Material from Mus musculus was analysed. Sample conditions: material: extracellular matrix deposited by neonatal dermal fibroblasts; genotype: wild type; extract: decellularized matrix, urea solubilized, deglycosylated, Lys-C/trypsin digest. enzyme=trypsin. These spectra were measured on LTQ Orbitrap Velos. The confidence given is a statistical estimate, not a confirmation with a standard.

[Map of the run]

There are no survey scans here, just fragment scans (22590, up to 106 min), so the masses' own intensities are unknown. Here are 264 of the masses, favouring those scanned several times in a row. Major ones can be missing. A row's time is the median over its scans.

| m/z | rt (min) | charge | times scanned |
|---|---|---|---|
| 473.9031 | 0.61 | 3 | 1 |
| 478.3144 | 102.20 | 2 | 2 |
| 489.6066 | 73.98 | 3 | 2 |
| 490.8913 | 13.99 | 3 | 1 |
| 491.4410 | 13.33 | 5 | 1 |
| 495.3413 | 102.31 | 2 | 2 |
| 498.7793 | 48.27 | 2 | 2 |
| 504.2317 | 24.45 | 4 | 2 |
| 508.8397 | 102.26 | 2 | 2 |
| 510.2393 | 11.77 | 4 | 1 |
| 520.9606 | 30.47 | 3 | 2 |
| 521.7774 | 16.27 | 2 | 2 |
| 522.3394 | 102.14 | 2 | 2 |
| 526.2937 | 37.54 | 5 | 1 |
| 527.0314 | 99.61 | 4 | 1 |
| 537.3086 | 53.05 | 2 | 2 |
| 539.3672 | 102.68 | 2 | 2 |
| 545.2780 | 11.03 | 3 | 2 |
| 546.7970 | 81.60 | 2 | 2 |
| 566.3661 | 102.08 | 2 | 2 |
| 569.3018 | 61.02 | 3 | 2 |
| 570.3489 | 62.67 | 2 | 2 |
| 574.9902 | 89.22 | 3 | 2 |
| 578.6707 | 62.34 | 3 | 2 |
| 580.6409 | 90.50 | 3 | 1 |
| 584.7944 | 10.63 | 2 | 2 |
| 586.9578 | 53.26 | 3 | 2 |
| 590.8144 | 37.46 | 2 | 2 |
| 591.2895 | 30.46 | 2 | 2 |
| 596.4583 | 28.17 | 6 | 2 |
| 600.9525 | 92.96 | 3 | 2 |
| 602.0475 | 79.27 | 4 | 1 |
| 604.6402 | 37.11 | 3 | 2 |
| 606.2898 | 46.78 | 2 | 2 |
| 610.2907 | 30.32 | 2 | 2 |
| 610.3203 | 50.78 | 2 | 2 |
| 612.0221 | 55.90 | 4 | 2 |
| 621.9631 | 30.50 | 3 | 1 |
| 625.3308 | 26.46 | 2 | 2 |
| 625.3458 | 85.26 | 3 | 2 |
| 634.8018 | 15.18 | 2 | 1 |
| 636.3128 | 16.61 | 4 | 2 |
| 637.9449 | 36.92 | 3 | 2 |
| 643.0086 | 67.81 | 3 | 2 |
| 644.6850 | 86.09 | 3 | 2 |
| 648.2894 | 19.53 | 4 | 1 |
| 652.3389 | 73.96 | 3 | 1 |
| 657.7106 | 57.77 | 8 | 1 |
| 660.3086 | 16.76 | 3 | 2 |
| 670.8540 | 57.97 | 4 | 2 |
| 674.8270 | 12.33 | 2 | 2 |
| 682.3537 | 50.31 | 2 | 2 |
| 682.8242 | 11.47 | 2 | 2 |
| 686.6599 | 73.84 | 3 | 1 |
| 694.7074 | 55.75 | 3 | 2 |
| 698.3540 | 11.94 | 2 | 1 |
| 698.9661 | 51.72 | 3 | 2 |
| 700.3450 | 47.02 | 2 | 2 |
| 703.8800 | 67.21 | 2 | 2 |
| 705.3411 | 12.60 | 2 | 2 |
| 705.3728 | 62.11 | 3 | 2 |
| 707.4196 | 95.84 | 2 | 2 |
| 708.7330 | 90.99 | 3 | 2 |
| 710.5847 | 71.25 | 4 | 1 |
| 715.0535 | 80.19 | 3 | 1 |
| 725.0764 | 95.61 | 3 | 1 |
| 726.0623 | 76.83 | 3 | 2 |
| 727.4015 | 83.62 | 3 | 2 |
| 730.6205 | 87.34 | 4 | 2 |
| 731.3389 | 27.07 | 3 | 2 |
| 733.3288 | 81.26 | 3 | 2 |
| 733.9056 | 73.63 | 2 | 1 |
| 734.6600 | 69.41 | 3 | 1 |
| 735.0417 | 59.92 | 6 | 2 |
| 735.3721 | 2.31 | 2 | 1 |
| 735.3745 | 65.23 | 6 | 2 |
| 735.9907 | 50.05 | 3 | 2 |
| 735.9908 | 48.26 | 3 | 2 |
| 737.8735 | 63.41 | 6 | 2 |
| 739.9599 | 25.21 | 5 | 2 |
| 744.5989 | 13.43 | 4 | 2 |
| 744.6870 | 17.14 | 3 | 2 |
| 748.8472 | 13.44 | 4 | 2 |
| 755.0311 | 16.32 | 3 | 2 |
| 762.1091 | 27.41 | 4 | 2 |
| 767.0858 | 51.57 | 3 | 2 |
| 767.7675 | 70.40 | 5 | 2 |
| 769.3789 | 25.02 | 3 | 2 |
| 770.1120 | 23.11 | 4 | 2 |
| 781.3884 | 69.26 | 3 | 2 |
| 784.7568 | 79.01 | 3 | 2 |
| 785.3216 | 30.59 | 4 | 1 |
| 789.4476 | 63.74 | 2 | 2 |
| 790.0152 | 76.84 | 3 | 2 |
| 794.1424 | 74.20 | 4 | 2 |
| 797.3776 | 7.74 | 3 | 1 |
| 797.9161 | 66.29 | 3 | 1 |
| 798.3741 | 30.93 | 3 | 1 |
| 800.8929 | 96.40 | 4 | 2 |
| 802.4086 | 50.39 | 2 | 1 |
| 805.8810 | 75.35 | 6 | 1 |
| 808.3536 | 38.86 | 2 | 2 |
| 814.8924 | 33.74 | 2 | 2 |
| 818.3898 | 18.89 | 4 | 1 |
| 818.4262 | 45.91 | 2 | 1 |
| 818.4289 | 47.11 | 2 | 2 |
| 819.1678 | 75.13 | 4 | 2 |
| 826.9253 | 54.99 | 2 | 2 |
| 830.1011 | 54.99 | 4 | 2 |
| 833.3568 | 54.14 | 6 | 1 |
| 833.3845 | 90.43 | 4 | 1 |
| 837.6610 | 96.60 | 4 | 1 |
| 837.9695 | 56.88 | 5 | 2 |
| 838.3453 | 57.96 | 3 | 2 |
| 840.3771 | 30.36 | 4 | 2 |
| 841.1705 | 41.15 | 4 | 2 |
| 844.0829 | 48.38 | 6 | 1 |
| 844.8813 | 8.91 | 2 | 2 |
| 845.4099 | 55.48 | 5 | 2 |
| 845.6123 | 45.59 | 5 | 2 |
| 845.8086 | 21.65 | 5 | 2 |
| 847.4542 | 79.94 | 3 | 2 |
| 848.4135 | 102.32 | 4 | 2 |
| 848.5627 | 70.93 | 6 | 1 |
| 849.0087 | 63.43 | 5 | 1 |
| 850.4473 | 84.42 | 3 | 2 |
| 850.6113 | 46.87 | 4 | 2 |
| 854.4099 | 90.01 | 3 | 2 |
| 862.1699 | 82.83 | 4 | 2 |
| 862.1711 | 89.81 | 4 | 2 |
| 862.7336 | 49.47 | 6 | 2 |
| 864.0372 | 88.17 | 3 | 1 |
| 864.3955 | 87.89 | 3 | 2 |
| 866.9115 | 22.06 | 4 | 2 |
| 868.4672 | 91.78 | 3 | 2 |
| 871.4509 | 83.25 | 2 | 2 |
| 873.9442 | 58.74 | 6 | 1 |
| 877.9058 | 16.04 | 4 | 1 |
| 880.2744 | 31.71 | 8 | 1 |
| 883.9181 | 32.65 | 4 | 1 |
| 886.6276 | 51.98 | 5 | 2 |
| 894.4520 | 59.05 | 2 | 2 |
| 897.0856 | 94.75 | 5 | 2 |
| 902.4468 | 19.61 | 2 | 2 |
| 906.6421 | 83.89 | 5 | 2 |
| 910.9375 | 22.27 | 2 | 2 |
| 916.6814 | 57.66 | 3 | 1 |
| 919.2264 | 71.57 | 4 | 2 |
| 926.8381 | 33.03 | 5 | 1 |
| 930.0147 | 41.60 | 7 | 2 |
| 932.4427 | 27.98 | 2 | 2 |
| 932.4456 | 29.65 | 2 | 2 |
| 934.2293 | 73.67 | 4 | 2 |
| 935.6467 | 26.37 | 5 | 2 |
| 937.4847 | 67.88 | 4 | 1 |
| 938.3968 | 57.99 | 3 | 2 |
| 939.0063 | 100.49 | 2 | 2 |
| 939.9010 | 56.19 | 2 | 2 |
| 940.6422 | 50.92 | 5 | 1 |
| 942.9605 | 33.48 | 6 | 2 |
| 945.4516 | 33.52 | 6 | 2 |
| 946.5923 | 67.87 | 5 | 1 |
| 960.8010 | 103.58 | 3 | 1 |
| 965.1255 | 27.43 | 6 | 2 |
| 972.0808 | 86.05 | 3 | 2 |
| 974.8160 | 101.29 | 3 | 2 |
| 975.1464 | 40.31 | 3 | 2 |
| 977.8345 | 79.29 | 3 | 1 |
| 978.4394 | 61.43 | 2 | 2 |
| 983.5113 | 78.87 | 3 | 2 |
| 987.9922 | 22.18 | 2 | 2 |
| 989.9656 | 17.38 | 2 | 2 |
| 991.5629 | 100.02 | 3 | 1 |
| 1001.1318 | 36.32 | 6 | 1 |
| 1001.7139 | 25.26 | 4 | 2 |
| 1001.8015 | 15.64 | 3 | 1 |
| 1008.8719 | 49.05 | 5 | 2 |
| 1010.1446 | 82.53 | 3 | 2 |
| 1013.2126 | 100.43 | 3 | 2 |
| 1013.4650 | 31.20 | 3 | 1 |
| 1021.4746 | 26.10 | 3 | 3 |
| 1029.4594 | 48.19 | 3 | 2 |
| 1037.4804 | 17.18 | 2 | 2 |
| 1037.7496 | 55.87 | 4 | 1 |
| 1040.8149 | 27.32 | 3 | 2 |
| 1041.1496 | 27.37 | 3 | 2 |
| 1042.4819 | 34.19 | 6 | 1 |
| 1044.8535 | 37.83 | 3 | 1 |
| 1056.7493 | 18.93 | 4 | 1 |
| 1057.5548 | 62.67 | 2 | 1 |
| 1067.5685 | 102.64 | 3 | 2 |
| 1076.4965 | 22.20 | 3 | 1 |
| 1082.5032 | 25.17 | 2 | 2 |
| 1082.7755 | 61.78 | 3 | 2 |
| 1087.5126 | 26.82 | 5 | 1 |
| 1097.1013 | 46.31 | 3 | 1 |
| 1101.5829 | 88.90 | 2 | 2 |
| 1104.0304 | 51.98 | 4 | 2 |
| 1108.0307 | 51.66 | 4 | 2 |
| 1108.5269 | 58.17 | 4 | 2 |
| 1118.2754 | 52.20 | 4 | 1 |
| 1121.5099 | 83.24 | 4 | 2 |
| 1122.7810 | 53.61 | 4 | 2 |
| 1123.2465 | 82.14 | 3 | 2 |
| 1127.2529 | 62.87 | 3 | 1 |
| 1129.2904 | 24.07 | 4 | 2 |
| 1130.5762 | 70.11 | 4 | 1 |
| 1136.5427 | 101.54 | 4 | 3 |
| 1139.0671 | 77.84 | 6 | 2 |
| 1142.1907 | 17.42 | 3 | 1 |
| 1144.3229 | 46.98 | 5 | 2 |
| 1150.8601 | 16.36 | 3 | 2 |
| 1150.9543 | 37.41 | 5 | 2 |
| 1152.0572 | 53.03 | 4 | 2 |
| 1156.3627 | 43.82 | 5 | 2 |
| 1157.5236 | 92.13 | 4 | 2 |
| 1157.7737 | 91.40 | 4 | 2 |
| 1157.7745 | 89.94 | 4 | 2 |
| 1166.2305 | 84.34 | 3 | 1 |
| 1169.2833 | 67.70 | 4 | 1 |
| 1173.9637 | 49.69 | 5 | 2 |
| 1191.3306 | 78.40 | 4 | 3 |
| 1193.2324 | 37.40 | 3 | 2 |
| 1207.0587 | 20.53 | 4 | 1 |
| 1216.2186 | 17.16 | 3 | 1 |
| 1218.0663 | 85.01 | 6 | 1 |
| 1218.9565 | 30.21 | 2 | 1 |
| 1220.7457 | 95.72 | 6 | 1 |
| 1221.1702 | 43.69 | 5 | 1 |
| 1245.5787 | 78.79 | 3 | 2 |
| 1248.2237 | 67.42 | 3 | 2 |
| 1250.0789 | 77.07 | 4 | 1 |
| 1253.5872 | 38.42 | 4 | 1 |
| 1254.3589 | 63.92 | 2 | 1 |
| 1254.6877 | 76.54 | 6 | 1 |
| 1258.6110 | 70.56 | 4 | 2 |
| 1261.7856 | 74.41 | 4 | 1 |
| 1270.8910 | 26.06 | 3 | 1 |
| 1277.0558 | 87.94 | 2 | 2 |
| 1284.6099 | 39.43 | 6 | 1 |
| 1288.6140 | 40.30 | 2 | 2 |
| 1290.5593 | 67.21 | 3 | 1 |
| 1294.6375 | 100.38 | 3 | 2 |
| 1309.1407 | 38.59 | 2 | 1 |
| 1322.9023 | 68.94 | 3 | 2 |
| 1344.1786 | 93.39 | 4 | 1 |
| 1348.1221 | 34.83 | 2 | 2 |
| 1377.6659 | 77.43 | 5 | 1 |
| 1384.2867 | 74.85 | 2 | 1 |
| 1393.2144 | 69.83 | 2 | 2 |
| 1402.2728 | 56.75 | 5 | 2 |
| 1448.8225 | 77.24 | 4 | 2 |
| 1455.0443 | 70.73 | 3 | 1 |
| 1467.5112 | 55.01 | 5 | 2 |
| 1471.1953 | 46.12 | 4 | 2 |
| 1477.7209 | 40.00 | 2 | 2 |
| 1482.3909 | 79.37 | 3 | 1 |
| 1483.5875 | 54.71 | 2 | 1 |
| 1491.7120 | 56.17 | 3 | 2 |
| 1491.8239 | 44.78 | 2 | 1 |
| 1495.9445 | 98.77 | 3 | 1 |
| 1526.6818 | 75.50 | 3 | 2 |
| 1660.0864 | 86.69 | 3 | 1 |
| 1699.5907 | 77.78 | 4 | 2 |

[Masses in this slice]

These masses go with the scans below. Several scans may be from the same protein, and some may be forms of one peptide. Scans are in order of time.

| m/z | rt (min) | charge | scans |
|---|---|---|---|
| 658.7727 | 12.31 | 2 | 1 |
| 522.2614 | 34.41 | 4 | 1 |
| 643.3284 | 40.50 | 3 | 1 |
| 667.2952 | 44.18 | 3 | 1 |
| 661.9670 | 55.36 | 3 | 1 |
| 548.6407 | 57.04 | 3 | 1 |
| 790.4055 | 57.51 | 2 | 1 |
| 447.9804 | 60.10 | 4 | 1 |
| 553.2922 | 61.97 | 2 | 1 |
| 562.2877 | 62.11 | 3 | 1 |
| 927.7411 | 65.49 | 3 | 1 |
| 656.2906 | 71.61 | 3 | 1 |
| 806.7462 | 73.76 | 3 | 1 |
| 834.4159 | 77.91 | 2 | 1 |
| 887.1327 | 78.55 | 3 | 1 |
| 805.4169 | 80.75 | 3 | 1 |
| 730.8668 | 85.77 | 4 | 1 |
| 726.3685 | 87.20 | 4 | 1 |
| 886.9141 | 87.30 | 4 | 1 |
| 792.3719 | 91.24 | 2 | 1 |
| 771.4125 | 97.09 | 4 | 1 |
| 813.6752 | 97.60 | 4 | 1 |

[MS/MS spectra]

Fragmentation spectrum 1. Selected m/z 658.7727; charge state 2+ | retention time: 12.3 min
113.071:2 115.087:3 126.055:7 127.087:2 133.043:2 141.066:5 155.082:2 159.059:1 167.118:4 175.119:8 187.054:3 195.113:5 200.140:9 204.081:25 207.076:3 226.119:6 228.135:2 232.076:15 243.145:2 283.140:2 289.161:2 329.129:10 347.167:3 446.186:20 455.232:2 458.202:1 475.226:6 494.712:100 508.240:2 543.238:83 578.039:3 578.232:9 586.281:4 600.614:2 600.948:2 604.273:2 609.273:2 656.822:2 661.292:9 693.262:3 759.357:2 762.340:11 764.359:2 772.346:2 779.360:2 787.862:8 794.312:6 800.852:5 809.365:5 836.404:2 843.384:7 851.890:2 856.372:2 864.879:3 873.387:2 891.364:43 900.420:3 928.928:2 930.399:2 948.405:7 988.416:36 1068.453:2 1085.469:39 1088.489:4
Peak identities:
133.043 a1
167.118 int PP-28
175.119 y1
195.113 int PP
204.081 a2
232.076 b2
289.161 y3
329.129 b3
446.186 y8^2
494.712 y9^2
508.240 int PPPTD
543.238 y10^2
578.232 y5
693.262 y6
794.312 y7
891.364 y8
988.416 y9
1085.469 y10
Hits:
* C[Carbamidomethyl]APPPTDC[Carbamidomethyl]EGGR (prob. 0.99)

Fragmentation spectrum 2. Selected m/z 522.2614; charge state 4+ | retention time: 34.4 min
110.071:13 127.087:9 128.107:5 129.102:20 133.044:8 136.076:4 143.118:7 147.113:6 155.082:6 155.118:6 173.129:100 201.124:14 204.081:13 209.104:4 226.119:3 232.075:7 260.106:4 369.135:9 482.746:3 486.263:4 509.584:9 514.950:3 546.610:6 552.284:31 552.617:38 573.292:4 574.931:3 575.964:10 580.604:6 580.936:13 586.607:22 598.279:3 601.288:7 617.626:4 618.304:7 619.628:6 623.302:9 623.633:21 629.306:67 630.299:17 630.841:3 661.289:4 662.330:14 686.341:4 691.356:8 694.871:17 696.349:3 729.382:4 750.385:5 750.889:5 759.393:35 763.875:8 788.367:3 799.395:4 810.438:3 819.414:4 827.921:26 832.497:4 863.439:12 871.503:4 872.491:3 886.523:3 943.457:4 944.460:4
Peak identities:
110.071 immonium H
129.102 y1-18
133.044 immonium C(cam)
147.113 y1
173.129 a2
201.124 b2
204.081 int C[Carbamidomethyl]A-28
209.104 int AH
232.075 int C[Carbamidomethyl]A
260.106 int VC[Carbamidomethyl]
369.135 int C[Carbamidomethyl]AH
552.284 y13^3
552.617 y13^3 M+1
575.964 y14^3
629.306 y15^3
662.330 y16^3
691.356 y5
694.871 y11^2
750.385 y12-18^2
750.889 y12-18^2 M+1
759.393 y12^2
788.367 y6-18
819.414 y13-17^2
827.921 y13^2
863.439 y14^2
943.457 y15^2
Hits:
* TVC[Carbamidomethyl]AHEELLRADLC[Carbamidomethyl]RDK (prob. 0.99)

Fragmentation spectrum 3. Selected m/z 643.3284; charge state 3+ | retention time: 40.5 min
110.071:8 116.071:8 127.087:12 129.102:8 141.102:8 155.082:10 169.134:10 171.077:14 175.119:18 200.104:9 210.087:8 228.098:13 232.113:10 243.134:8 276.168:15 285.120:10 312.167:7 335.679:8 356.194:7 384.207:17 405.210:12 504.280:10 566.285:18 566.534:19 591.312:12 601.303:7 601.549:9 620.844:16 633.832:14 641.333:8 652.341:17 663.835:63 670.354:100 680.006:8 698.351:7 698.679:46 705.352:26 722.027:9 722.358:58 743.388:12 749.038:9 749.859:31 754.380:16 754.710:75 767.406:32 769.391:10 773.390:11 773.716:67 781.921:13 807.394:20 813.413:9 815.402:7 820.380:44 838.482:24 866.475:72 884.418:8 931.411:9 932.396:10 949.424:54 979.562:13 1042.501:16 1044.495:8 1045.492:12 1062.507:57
Peak identities:
175.119 y1
243.134 int EL
276.168 y2
335.679 b6^2
384.207 b7^2
405.210 y3
504.280 y4
591.312 y5
652.341 b6-18
670.354 b6
705.352 y6
767.406 b7
820.380 y7
838.482 a8
866.475 b8
931.411 y8-18
932.396 y8-17
949.424 y8
979.562 b9
1044.495 y9-18
1062.507 y9
Hits:
* VRGELDPVLEDNSVETR (prob. 0.99)

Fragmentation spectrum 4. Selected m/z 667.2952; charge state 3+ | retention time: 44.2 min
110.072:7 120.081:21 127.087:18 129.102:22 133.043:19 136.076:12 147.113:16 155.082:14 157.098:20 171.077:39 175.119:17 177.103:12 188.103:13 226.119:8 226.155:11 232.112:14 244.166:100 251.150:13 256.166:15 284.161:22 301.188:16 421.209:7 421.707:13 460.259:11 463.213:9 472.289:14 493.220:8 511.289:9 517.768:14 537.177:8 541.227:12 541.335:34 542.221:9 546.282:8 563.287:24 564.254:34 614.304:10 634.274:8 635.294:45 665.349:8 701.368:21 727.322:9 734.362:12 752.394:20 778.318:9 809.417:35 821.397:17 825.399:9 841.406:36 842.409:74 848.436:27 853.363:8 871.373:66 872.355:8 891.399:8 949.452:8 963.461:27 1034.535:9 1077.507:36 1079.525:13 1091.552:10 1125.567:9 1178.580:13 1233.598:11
Peak identities:
133.043 a1
175.119 y1
493.220 y4
564.254 y5
634.274 b6
635.294 y6
734.362 y7
778.318 b8
821.397 y8
891.399 b9
949.452 y9
Hits:
* C[Carbamidomethyl]GVM[Oxidation]AVSGLC[Carbamidomethyl]QSVAASC[Carbamidomethyl]AR (prob. 0.99)
Another precursor seems to contribute: VGVNDFC[Carbamidomethyl]PTVPK (2+, m/z 666.83): y1 147.113, b2 157.098, y2 244.166, b3 256.166, y5 541.335, y6 701.368, y7 848.436, y8 963.461, y9 1077.507, y11 1233.598

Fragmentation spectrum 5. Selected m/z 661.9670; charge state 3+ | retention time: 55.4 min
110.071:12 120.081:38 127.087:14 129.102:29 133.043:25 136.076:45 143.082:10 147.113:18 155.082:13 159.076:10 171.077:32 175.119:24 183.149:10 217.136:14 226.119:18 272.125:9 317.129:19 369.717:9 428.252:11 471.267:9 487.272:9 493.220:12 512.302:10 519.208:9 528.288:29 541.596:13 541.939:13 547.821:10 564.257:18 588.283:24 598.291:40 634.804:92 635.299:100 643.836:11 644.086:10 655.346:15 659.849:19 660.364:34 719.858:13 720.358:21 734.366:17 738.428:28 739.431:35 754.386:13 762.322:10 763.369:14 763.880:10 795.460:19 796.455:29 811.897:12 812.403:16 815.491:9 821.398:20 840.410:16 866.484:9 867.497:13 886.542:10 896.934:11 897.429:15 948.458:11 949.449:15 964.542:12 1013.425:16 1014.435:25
Against scan 4, this peptide measures about 15.98 Da lighter. Recurring here: that scan's y1, y4, y5, y6, y7, y8 and y9. Moved by the same mass: that scan's b8 to 762.322.
Peak identities:
133.043 a1
175.119 y1
317.129 b3
493.220 y4
519.208 b5
564.257 y5
635.299 y6
734.366 y7
762.322 b8
821.398 y8
949.449 y9
Hits:
* C[Carbamidomethyl]GVMAVSGLC[Carbamidomethyl]QSVAASC[Carbamidomethyl]AR (prob. 0.99)

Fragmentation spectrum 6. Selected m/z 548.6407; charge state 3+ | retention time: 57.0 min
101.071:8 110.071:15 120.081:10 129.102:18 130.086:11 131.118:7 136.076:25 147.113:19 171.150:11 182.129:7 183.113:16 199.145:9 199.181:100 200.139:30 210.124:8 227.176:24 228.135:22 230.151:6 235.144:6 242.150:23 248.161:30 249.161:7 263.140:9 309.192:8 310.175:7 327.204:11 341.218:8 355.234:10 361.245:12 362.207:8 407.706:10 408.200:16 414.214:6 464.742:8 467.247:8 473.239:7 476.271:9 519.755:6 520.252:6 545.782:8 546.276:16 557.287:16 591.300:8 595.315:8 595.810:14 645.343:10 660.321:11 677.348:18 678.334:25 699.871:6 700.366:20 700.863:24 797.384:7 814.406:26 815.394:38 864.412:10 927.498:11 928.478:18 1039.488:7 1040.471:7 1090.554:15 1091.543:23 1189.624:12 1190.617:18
Peak identities:
101.071 immonium Q
110.071 immonium H
129.102 y1-18
130.086 y1-17
136.076 immonium Y
147.113 y1
171.150 int VV-28
199.145 int VV
199.181 a2
200.139 int QV-28
227.176 b2
228.135 int QV
230.151 y2-18
235.144 int VY-28
242.150 int LQ
248.161 y2
263.140 int VY
327.204 int QVV
341.218 int LQV
355.234 b3
361.245 y3
362.207 int VVY
408.200 y7^2
414.214 int YLH
464.742 y8^2
476.271 y4
546.276 y9^2
591.300 y5
595.810 y10^2
645.343 y11^2
660.321 y6-18
678.334 y6
700.366 y12-18^2
700.863 y12-17^2
797.384 y7-18
815.394 y7
928.478 y8
1091.543 y9
1190.617 y10
Hits:
* LLQVVYLHSN[Deamidated]N[Deamidated]ITK (prob. 0.99)

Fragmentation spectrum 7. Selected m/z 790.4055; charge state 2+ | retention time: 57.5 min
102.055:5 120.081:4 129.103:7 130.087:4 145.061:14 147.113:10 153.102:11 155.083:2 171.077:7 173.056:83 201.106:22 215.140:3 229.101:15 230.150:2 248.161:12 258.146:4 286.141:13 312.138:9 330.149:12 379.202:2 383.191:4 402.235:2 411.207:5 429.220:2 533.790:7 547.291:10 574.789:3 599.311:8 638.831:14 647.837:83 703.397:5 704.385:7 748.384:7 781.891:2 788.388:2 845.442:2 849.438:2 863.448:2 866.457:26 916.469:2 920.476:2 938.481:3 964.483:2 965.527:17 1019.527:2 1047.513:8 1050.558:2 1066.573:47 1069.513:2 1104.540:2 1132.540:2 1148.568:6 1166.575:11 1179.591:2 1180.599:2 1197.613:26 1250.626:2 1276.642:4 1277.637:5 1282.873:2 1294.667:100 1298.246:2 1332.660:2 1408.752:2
Peak identities:
102.055 immonium E
129.103 y1-18
130.087 y1-17
145.061 a1
147.113 y1
173.056 b1
201.106 int PM-28
229.101 int PM
230.150 y2-18
248.161 y2
258.146 a2
286.141 b2
312.138 int PMT-18
330.149 int PMT
379.202 y3
383.191 b3
429.220 int PMTV
533.790 y9^2
547.291 y5
599.311 y10^2
638.831 y11-18^2
647.837 y11^2
703.397 y6
704.385 y12^2
748.384 int PMTVYR
781.891 prec-17^2
849.438 y7-17
866.457 y7
965.527 y8
1066.573 y9
1197.613 y10
1277.637 y11-17
1294.667 y11
Hits:
* [Carbamyl]-EIPMTVYRPAMTK (prob. 0.90)

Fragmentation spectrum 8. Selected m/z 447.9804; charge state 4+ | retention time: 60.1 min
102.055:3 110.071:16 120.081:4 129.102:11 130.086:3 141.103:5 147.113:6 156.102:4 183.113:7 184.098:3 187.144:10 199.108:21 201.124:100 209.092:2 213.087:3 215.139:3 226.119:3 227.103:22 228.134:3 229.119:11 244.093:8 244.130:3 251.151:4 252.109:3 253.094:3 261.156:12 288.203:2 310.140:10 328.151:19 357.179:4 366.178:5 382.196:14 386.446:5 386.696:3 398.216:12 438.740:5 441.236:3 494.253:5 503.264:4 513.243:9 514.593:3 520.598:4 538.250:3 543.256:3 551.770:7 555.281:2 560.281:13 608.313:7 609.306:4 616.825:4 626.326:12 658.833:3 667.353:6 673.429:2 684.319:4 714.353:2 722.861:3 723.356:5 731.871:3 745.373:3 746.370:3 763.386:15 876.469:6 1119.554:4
Peak identities:
102.055 immonium E
110.071 immonium H
129.102 y1-18
130.086 y1-17
147.113 y1
187.144 int TL-28
199.108 int PE-28
201.124 a2
209.092 int PE-18
215.139 int TL
227.103 int PE
228.134 int LN
229.119 b2
244.093 int NE
244.130 y2-17
251.151 int LH
252.109 int HN
253.094 int DH
261.156 y2
310.140 int PET-18
328.151 int PET
357.179 int LNE
366.178 int HLD
382.196 y6^2
398.216 y3
438.740 y7^2
441.236 int LPET
494.253 y8-18^2
503.264 y8^2
513.243 y4
520.598 y13^3
538.250 b5-18
551.770 y9-17^2
555.281 int PETLN
560.281 y9^2
608.313 y5-18
609.306 y5-17
616.825 y10^2
626.326 y5
658.833 y11-17^2
667.353 y11^2
684.319 int PETLNE
722.861 y12-18^2
723.356 y12-17^2
731.871 y12^2
745.373 y6-18
746.370 y6-18 M+1
763.386 y6
876.469 y7
1119.554 y9
Hits:
* DLPETLNELHLDHNK as its M+1 isotope (prob. 0.90)

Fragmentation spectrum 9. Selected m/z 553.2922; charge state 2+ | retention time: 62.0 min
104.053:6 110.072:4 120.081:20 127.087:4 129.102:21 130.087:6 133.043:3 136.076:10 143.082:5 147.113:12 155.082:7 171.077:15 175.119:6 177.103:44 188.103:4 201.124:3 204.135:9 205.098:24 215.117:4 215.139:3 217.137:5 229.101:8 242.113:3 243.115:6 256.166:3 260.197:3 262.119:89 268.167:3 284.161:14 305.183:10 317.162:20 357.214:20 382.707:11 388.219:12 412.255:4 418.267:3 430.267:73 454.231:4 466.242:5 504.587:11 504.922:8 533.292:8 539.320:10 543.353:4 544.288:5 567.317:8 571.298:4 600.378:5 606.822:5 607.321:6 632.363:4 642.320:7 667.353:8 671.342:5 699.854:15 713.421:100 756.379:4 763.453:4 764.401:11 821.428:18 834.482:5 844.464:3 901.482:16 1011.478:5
Peak identities:
104.053 immonium M
120.081 immonium F
129.102 y1-18
130.087 y1-17
143.082 int P[Oxidation]G-28
147.113 y1
171.077 int P[Oxidation]G
177.103 a2
205.098 b2
260.197 y2
262.119 b3
284.161 int P[Oxidation]GL
357.214 y7^2
412.255 y4-18
430.267 y4
454.231 int P[Oxidation]GLP[Oxidation]G
543.353 y5
544.288 prec-18^2
567.317 int P[Oxidation]GLP[Oxidation]GL
600.378 y6
713.421 y7
844.464 y8
901.482 y9
Hits:
* GFGMP[Oxidation]GLP[Oxidation]GLK (prob. 0.75)
* something unlisted (prob. 0.25)

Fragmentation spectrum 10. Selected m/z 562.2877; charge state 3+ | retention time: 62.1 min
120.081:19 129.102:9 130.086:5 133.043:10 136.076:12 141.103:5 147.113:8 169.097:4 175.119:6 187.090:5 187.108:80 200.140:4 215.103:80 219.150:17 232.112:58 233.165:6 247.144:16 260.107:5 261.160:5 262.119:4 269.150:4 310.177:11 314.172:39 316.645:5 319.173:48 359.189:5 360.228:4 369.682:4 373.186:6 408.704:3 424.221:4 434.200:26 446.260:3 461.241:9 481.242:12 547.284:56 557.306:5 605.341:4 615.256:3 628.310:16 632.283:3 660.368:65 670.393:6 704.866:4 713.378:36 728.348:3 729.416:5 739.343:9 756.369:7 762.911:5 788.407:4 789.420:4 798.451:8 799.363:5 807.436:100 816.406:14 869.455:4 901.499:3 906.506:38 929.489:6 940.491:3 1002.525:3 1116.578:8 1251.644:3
Peak identities:
120.081 immonium F
129.102 y1-18
130.086 y1-17
133.043 a1
136.076 immonium Y
147.113 y1
232.112 a2
260.107 b2
310.177 y2
316.645 b5^2
373.186 b6^2
408.704 b7^2
424.221 y3
481.242 y4
605.341 y10^2
615.256 b5-17
628.310 y5
632.283 b5
704.866 y12-17^2
713.378 y12^2
728.348 b6-17
739.343 y6-17
756.369 y6
762.911 y13^2
788.407 a7
816.406 b7
869.455 y7
901.499 a8
929.489 b8
940.491 y8
Hits:
* C[Carbamidomethyl]VTDRLAIQFGNYK (prob. 0.99)
Another precursor seems to contribute: DVVFLIDGSR (2+, m/z 560.80): y1 175.119, b2 215.103, b3 314.172, y3 319.173, y4 434.200, b4 461.241, y5 547.284, y6 660.368, y7 807.436, y8 906.506

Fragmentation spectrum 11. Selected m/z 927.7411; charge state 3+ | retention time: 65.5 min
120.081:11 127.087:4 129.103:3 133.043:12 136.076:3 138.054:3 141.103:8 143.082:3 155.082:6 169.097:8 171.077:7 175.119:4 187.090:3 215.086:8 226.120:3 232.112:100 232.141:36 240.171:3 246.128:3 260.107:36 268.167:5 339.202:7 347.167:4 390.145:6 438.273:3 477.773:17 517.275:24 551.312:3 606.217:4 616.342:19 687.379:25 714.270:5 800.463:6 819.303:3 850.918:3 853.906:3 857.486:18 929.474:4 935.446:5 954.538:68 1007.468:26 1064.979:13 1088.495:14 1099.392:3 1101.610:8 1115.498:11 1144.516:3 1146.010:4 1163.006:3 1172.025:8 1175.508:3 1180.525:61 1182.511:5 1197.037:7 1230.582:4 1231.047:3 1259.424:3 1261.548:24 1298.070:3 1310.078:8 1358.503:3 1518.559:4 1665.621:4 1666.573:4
Peak identities:
120.081 immonium F
129.103 y1-18
133.043 a1
136.076 immonium Y
246.128 a2
1197.037 y20^2
1358.503 b11
1518.559 b12
Hits:
* C[Carbamidomethyl]INM[Oxidation]EGSFRC[Carbamidomethyl]SC[Carbamidomethyl]EPGYEVTPDKK as its M+1 isotope (prob. 0.25)
* C[Carbamidomethyl]INMEGSFRC[Carbamidomethyl]SC[Carbamidomethyl]EP[Oxidation]GYEVTPDKK as its M+1 isotope (prob. 0.10)
* something unlisted (prob. 0.65)
The doubt is over which residue is modified.

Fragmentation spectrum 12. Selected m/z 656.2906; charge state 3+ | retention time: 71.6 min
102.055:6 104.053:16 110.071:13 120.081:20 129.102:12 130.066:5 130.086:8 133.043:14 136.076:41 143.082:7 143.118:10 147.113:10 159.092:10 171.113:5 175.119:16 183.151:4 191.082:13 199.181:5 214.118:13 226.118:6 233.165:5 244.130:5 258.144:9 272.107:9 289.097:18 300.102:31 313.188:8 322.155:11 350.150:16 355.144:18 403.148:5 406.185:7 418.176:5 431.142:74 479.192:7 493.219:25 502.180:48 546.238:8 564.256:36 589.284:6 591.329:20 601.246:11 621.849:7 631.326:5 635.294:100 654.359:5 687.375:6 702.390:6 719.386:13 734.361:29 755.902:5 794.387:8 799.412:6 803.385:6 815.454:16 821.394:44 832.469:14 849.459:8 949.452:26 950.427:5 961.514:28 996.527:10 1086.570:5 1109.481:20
Compared with scan 5, the neutral mass is about 17.03 Da lighter. Shared peaks include scan 5's y1, y4, y5, y6, y7, y8 and y9. Moved by the same mass: that scan's b3 to 300.102, b5 to 502.180.
Peak identities:
104.053 immonium M
133.043 immonium C(cam)
143.082 int AA
143.118 int AV-28
171.113 int AV
175.119 y1
226.118 int VSG-18
244.130 int VSG
258.144 int AVS
272.107 a3
289.097 int C[Carbamidomethyl]Q
300.102 b3
403.148 a4
406.185 y3
418.176 int SGLC[Carbamidomethyl]
431.142 b4
493.219 y4
502.180 b5
564.256 y5
601.246 b6
635.294 y6
734.361 y7
803.385 y8-18
821.394 y8
949.452 y9
1109.481 y10
Hits:
* C[Pyro-carbamidomethyl]GVMAVSGLC[Carbamidomethyl]QSVAASC[Carbamidomethyl]AR (prob. 0.70)
* something unlisted (prob. 0.30)

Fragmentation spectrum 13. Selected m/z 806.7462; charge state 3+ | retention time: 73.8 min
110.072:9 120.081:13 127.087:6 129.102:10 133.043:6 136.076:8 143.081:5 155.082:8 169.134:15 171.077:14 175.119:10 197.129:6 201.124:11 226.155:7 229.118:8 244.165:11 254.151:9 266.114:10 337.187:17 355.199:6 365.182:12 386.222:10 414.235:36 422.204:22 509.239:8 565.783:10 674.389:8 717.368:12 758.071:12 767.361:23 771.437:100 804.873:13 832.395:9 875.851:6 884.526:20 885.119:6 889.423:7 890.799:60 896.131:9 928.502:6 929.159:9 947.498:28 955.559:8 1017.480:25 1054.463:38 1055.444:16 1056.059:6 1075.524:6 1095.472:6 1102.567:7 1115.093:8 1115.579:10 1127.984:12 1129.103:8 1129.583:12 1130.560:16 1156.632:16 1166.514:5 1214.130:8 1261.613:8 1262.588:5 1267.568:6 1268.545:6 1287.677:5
Peak identities:
136.076 immonium Y
175.119 y1
355.199 int LPSG
386.222 y7^2
509.239 b10^2
565.783 b11^2
674.389 y6
717.368 b7
767.361 b15^2
771.437 y7
832.395 b8
884.526 y8
889.423 b9
955.559 y9
1017.480 b10
1102.567 a11
1130.560 b11
1156.632 y11
1261.613 b12
1287.677 y12
Hits:
* RYPATGAN[Deamidated]GQLMSNALPSGLELR as its M+1 isotope (prob. 0.90)

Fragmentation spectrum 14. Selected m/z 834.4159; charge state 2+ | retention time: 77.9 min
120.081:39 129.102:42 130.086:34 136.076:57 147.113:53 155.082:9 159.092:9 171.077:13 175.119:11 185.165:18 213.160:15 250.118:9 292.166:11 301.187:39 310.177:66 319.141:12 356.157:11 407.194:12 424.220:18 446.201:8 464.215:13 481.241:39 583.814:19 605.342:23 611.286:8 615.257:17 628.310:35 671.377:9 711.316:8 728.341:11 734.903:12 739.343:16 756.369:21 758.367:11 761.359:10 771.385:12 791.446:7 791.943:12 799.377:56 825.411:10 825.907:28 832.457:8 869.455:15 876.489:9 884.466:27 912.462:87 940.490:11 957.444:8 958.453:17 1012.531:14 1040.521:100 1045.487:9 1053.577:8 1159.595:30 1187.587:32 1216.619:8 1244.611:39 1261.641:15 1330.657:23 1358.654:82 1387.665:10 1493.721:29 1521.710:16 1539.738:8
Against scan 10, this peptide measures about 17.02 Da lighter. Shared peaks include that scan's y2, y3, y4, y5, y6, y7, y8 and y10^2. Moved by the same mass: scan 10's b5 to 615.257, b7 to 799.377, b8 to 912.462.
Peak identities:
120.081 immonium F
129.102 y1-18
130.086 y1-17
136.076 immonium Y
147.113 y1
292.166 y2-18
310.177 y2
319.141 int FGN
407.194 y3-17
424.220 y3
464.215 y4-17
481.241 y4
605.342 y10^2
611.286 y5-17
615.257 b5
628.310 y5
711.316 b6-17
728.341 b6
739.343 y6-17
756.369 y6
761.359 b13^2
771.385 a7
799.377 b7
825.411 prec-18^2
825.907 prec-17^2
869.455 y7
884.466 a8
912.462 b8
940.490 y8
1012.531 a9
1040.521 b9
1053.577 y9
1159.595 a10
1187.587 b10
1216.619 a11
1244.611 b11
1330.657 a12
1358.654 b12
1493.721 a13
1521.710 b13
Hits:
* C[Pyro-carbamidomethyl]VTDRLAIQFGNYK (prob. 0.70)
* something unlisted (prob. 0.30)

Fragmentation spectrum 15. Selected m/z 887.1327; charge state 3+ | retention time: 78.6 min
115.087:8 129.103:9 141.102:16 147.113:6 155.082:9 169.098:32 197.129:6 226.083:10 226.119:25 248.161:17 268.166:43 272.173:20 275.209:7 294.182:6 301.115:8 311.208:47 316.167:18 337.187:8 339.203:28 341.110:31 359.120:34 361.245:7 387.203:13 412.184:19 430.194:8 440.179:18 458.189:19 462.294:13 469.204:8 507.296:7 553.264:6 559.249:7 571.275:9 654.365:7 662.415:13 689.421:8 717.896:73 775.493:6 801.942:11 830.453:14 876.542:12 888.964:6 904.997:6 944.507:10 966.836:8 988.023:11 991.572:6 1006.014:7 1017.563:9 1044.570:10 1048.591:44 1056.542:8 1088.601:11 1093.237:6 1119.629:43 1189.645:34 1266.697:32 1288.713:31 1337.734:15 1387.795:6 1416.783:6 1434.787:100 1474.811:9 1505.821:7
Peak identities:
129.103 y1-18
147.113 y1
226.083 b2-18
275.209 y2
301.115 int N[Deamidated]GQ
341.110 b3-18
359.120 b3
430.194 a4
440.179 b4-18
458.189 b4
553.264 b5-18
571.275 b5
689.421 y6
801.942 y15^2
830.453 y16^2
944.507 y18^2
988.023 y19^2
1017.563 y9
1044.570 y20^2
1088.601 y10
1189.645 y11
1288.713 y12
1387.795 y13
1474.811 y14
Hits:
* ENDVIISIN[Deamidated]GQSVVTANDVSDVIKK as its M+1 isotope (prob. 0.90)

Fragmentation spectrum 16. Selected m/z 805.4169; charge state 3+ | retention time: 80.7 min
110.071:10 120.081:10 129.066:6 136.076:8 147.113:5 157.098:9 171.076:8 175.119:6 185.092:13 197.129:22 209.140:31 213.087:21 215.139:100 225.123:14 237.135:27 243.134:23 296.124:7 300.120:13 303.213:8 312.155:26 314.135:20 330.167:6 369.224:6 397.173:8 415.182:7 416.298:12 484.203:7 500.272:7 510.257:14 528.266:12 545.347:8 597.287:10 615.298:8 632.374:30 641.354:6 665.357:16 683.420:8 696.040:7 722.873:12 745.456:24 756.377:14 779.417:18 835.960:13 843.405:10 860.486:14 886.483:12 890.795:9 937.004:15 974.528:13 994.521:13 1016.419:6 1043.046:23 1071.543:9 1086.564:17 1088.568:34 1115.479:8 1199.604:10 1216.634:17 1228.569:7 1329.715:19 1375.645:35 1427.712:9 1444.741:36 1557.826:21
Peak identities:
147.113 y1
157.098 int SP-28
185.092 int SP
213.087 int PD
215.139 a2
225.123 b2-18
243.134 b2
296.124 int PDT-18
300.120 int SPD
303.213 y2
312.155 b3-18
314.135 int PDT
330.167 b3
415.182 int PDTT
416.298 y3
528.266 int PDTTL
545.347 y4
632.374 y5
641.354 int PDTTLL
665.357 y11^2
722.873 y12^2
745.456 y6
779.417 y13^2
835.960 y14^2
860.486 y7
886.483 y15^2
937.004 y16^2
974.528 y8
994.521 y17^2
1043.046 y18^2
1071.543 y9-17
1086.564 y19^2
1088.568 y9
1199.604 y10-17
1216.634 y10
1329.715 y11
1427.712 y12-17
1444.741 y12
1557.826 y13
Hits:
* EISPDTTLLDLQNNDISELRK (prob. 0.99)

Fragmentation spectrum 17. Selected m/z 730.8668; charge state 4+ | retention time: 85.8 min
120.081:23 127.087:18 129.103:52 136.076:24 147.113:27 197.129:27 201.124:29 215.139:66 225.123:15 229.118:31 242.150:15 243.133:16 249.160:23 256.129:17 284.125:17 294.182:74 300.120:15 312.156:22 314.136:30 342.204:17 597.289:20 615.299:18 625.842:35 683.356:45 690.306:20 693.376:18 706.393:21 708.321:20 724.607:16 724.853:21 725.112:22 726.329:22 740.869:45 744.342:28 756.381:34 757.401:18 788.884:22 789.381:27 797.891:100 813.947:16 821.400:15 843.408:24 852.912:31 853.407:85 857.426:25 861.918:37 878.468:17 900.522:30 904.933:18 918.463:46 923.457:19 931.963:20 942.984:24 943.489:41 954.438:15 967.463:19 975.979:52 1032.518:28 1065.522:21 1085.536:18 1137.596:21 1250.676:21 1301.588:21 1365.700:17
Against scan 16, the neutral mass is about 506.21 Da heavier. Recurring here: scan 16's b2 and y1. Shifted by that mass, divided by the ion's charge: that scan's y11^2 to 918.463 (y15^2 here), y12^2 to 975.979 (y16^2 here), y13^2 to 1032.518 (y17^2 here).
Peak identities:
120.081 immonium F
129.103 y1-18
147.113 y1
201.124 int IS
215.139 a2
225.123 b2-18
229.118 int LD
242.150 int LQ
243.133 b2
294.182 y2
300.120 int SPD
312.156 b3-18
314.136 int PDT
342.204 int LLD
625.842 y10^2
683.356 y11^2
726.329 b7-18
740.869 y12^2
744.342 b7
788.884 y13-18^2
789.381 y13-17^2
797.891 y13^2
852.912 y14-18^2
853.407 y14-17^2
857.426 b8
861.918 y14^2
918.463 y15^2
967.463 y16-17^2
975.979 y16^2
1032.518 y17^2
1085.536 b10
1137.596 y9
1250.676 y10
1365.700 y11
Hits:
* EISPDTTLLDLQNN[Deamidated]DISELRKDDFK (prob. 0.95)

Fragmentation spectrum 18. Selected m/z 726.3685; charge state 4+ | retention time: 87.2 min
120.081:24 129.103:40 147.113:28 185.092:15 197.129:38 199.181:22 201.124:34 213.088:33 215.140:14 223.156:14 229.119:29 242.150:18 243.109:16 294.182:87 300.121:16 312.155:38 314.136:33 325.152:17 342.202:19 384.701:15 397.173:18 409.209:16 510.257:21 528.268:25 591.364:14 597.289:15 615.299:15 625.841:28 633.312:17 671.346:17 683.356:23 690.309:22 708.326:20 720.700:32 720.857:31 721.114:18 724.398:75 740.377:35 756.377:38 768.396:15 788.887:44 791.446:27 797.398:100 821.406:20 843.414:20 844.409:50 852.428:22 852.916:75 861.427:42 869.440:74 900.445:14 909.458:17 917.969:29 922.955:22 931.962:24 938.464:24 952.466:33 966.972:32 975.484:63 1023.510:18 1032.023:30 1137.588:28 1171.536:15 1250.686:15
Peak identities: none made
Hits: no confident match

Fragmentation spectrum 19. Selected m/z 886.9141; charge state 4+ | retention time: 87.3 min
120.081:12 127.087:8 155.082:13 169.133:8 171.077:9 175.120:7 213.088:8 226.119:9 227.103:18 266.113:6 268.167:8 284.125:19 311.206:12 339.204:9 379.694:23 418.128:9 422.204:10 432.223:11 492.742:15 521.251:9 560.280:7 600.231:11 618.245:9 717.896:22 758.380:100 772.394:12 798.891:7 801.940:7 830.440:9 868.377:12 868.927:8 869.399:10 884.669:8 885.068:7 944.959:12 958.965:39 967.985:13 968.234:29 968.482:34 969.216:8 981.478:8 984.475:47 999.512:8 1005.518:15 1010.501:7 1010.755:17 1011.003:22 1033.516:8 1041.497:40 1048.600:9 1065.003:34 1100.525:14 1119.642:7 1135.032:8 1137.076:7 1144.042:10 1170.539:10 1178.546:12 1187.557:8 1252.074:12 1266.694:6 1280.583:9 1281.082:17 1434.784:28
Peak identities: none made
Hits: not identified

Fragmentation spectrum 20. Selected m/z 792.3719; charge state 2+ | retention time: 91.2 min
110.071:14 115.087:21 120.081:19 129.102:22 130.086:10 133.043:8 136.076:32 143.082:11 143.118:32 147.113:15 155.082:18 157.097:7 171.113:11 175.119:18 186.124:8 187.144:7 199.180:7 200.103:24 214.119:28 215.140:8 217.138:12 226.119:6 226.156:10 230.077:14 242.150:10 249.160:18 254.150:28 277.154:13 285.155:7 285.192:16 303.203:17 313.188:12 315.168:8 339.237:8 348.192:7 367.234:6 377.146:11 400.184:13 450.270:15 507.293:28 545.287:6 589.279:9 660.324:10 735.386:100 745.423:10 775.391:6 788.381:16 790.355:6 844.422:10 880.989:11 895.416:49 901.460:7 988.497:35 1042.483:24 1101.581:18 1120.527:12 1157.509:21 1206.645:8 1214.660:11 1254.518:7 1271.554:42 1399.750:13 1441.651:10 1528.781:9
Peak identities:
115.087 a1
120.081 immonium F
129.102 y1-18
130.086 y1-17
133.043 immonium C(cam)
143.082 b1
143.118 int GI-28
147.113 y1
157.097 int GV
171.113 int GI
200.103 b2
230.077 int ND
285.155 int GIN
285.192 a3
303.203 y3
313.188 b3
377.146 int NDF
400.184 int GIND
450.270 y4
507.293 y5
589.279 int PMGFGV
735.386 y7
895.416 y8
1042.483 y9
1157.509 y10
1254.518 y11-17
1271.554 y11
1441.651 y13
Hits:
* [Carbamyl]-VGINDFC[Carbamidomethyl]PMGFGVK (prob. 0.85)
* something unlisted (prob. 0.15)

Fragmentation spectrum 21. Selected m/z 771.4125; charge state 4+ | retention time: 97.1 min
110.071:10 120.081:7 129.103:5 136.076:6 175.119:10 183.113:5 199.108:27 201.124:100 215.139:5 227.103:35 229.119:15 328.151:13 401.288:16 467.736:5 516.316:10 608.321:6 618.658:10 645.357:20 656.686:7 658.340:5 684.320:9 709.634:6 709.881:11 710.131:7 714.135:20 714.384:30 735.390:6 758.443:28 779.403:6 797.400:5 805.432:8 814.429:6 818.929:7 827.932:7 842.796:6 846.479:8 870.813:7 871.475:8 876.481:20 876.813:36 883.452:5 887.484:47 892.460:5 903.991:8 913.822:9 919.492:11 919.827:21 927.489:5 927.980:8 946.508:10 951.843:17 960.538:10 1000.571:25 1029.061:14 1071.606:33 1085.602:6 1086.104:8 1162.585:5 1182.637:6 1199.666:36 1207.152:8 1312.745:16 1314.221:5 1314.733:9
Peak identities:
110.071 immonium H
175.119 y1
199.108 int PE-28
201.124 a2
215.139 int TL
227.103 int PE
229.119 b2
328.151 int PET
401.288 y3
516.316 y4
645.357 y5
684.320 int PETLNE
714.135 y24^4
714.384 y24^4 M+1
758.443 y6
842.796 y21^3
846.479 y14^2
876.481 y22^3
876.813 y22^3 M+1
887.484 y7
903.991 y15^2
919.492 y23^3
919.827 y23^3 M+1
951.843 y24^3
960.538 y16^2
1000.571 y8
1029.061 y17^2
1071.606 y9
1085.602 y18^2
1086.104 y18^2 M+1
1162.585 b10
1182.637 y10-17
1199.666 y10
1207.152 y20^2
1312.745 y11
1314.221 y22^2
1314.733 y22^2 M+1
Hits:
* DLPETLNELHLDHNKIQAIELEDLLR as its M+1 isotope (prob. 0.80)
* DLPETLDELHLDHNKIQAIELEDLLR (prob. 0.10)
The fragments do not clearly separate these candidates.

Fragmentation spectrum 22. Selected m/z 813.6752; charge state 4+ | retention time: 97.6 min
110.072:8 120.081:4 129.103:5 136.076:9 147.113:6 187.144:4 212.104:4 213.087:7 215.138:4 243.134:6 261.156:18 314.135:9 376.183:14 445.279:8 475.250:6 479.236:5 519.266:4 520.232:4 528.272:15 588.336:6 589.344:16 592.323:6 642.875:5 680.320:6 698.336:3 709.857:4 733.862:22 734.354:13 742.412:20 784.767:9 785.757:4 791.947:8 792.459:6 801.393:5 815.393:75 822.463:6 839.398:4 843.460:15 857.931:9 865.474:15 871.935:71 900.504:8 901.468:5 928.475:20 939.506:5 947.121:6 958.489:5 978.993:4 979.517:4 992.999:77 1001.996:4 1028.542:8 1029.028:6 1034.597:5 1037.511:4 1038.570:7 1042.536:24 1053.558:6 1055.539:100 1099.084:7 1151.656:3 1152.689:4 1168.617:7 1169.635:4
Peak identities:
110.072 immonium H
120.081 immonium F
129.103 y1-18
136.076 immonium Y
147.113 y1
213.087 int PD
215.138 int IE-28
243.134 int IE
314.135 int PDT
445.279 y5
519.266 y11-18^2
520.232 b8^2
528.272 y11^2
680.320 b5
698.336 b12^2
733.862 b13^2
742.412 y8
815.393 b14^2
843.460 y9
871.935 b15^2
928.475 b16^2
958.489 y10
992.999 b17^2
1042.536 b18^2
1055.539 y11
1099.084 b19^2
1168.617 y12
Hits:
* DRHRDFPDVLSGAYIIEVIPDTPAEAGGLK (prob. 0.99)

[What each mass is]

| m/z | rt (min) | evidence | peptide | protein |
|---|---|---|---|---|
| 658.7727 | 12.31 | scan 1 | C[Carbamidomethyl]APPPTDC[Carbamidomethyl]EGGR | Htra1 |
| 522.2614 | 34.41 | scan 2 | TVC[Carbamidomethyl]AHEELLRADLC[Carbamidomethyl]RDK | Mfap2 |
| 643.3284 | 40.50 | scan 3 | VRGELDPVLEDNSVETR | Ltbp2 |
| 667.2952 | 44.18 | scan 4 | C[Carbamidomethyl]GVM[Oxidation]AVSGLC[Carbamidomethyl]QSVAASC[Carbamidomethyl]AR | Mfap2 |
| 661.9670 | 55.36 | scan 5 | C[Carbamidomethyl]GVMAVSGLC[Carbamidomethyl]QSVAASC[Carbamidomethyl]AR | Mfap2 |
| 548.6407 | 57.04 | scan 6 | LLQVVYLHSN[Deamidated]N[Deamidated]ITK | Bgn |
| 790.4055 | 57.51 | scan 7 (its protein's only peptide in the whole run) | [Carbamyl]-EIPMTVYRPAMTK | Postn (or a close relative) (rests on one peptide) |
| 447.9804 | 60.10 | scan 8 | DLPETLNELHLDHNK as its M+1 isotope | Bgn |
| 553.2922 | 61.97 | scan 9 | GFGMP[Oxidation]GLP[Oxidation]GLK (uncertain) | Col8a1, if the peptide is right |
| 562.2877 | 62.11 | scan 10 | C[Carbamidomethyl]VTDRLAIQFGNYK | Bgn |
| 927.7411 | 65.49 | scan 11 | C[Carbamidomethyl]INM[Oxidation]EGSFRC[Carbamidomethyl]SC[Carbamidomethyl]EPGYEVTPDKK as its M+1 isotope (only a guess) | Ltbp2, if the peptide is right |
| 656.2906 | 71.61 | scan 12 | C[Pyro-carbamidomethyl]GVMAVSGLC[Carbamidomethyl]QSVAASC[Carbamidomethyl]AR (uncertain) | Mfap2, if the peptide is right |
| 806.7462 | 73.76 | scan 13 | RYPATGAN[Deamidated]GQLMSNALPSGLELR as its M+1 isotope | Ltbp2 |
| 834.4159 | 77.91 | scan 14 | C[Pyro-carbamidomethyl]VTDRLAIQFGNYK (uncertain) | Bgn, if the peptide is right |
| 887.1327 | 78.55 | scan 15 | ENDVIISIN[Deamidated]GQSVVTANDVSDVIKK as its M+1 isotope | Htra1 |
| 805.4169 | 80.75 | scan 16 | EISPDTTLLDLQNNDISELRK | Bgn |
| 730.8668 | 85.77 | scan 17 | EISPDTTLLDLQNN[Deamidated]DISELRKDDFK | Bgn |
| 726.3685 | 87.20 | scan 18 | not assigned | - |
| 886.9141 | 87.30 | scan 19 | not assigned | - |
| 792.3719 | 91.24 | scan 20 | [Carbamyl]-VGINDFC[Carbamidomethyl]PMGFGVK | Bgn |
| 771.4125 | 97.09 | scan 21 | DLPETLNELHLDHNKIQAIELEDLLR as its M+1 isotope (uncertain) | Bgn, if the peptide is right |
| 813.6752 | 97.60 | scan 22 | DRHRDFPDVLSGAYIIEVIPDTPAEAGGLK | Htra1 |

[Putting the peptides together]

- Scans 1, 15 and 22: 3 peptides of Serine protease HTRA1 (Htra1, Q9R118). These scans cover residues 46-57 and 400-454 of its 480 residues.
- Scans 2, 4 and 5: 2 peptides of Microfibrillar-associated protein 2 (Mfap2, P55002). These scans cover residues 140-156 and 160-178 of its 183 residues. Scan 12 may belong here too.
- Scans 3 and 13: 2 peptides of Latent-transforming growth factor beta-binding protein 2 (Ltbp2, O08999). These scans cover residues 287-309 and 479-495 of its 1813 residues. Scan 11 may belong here too.
- Scans 6, 8, 10, 16, 17 and 20: 6 peptides of Biglycan (Bgn, P28653). These scans cover residues 88-112, 227-241, 302-329 and 355-368 of its 369 residues. Scans 14 and 21 may belong here too.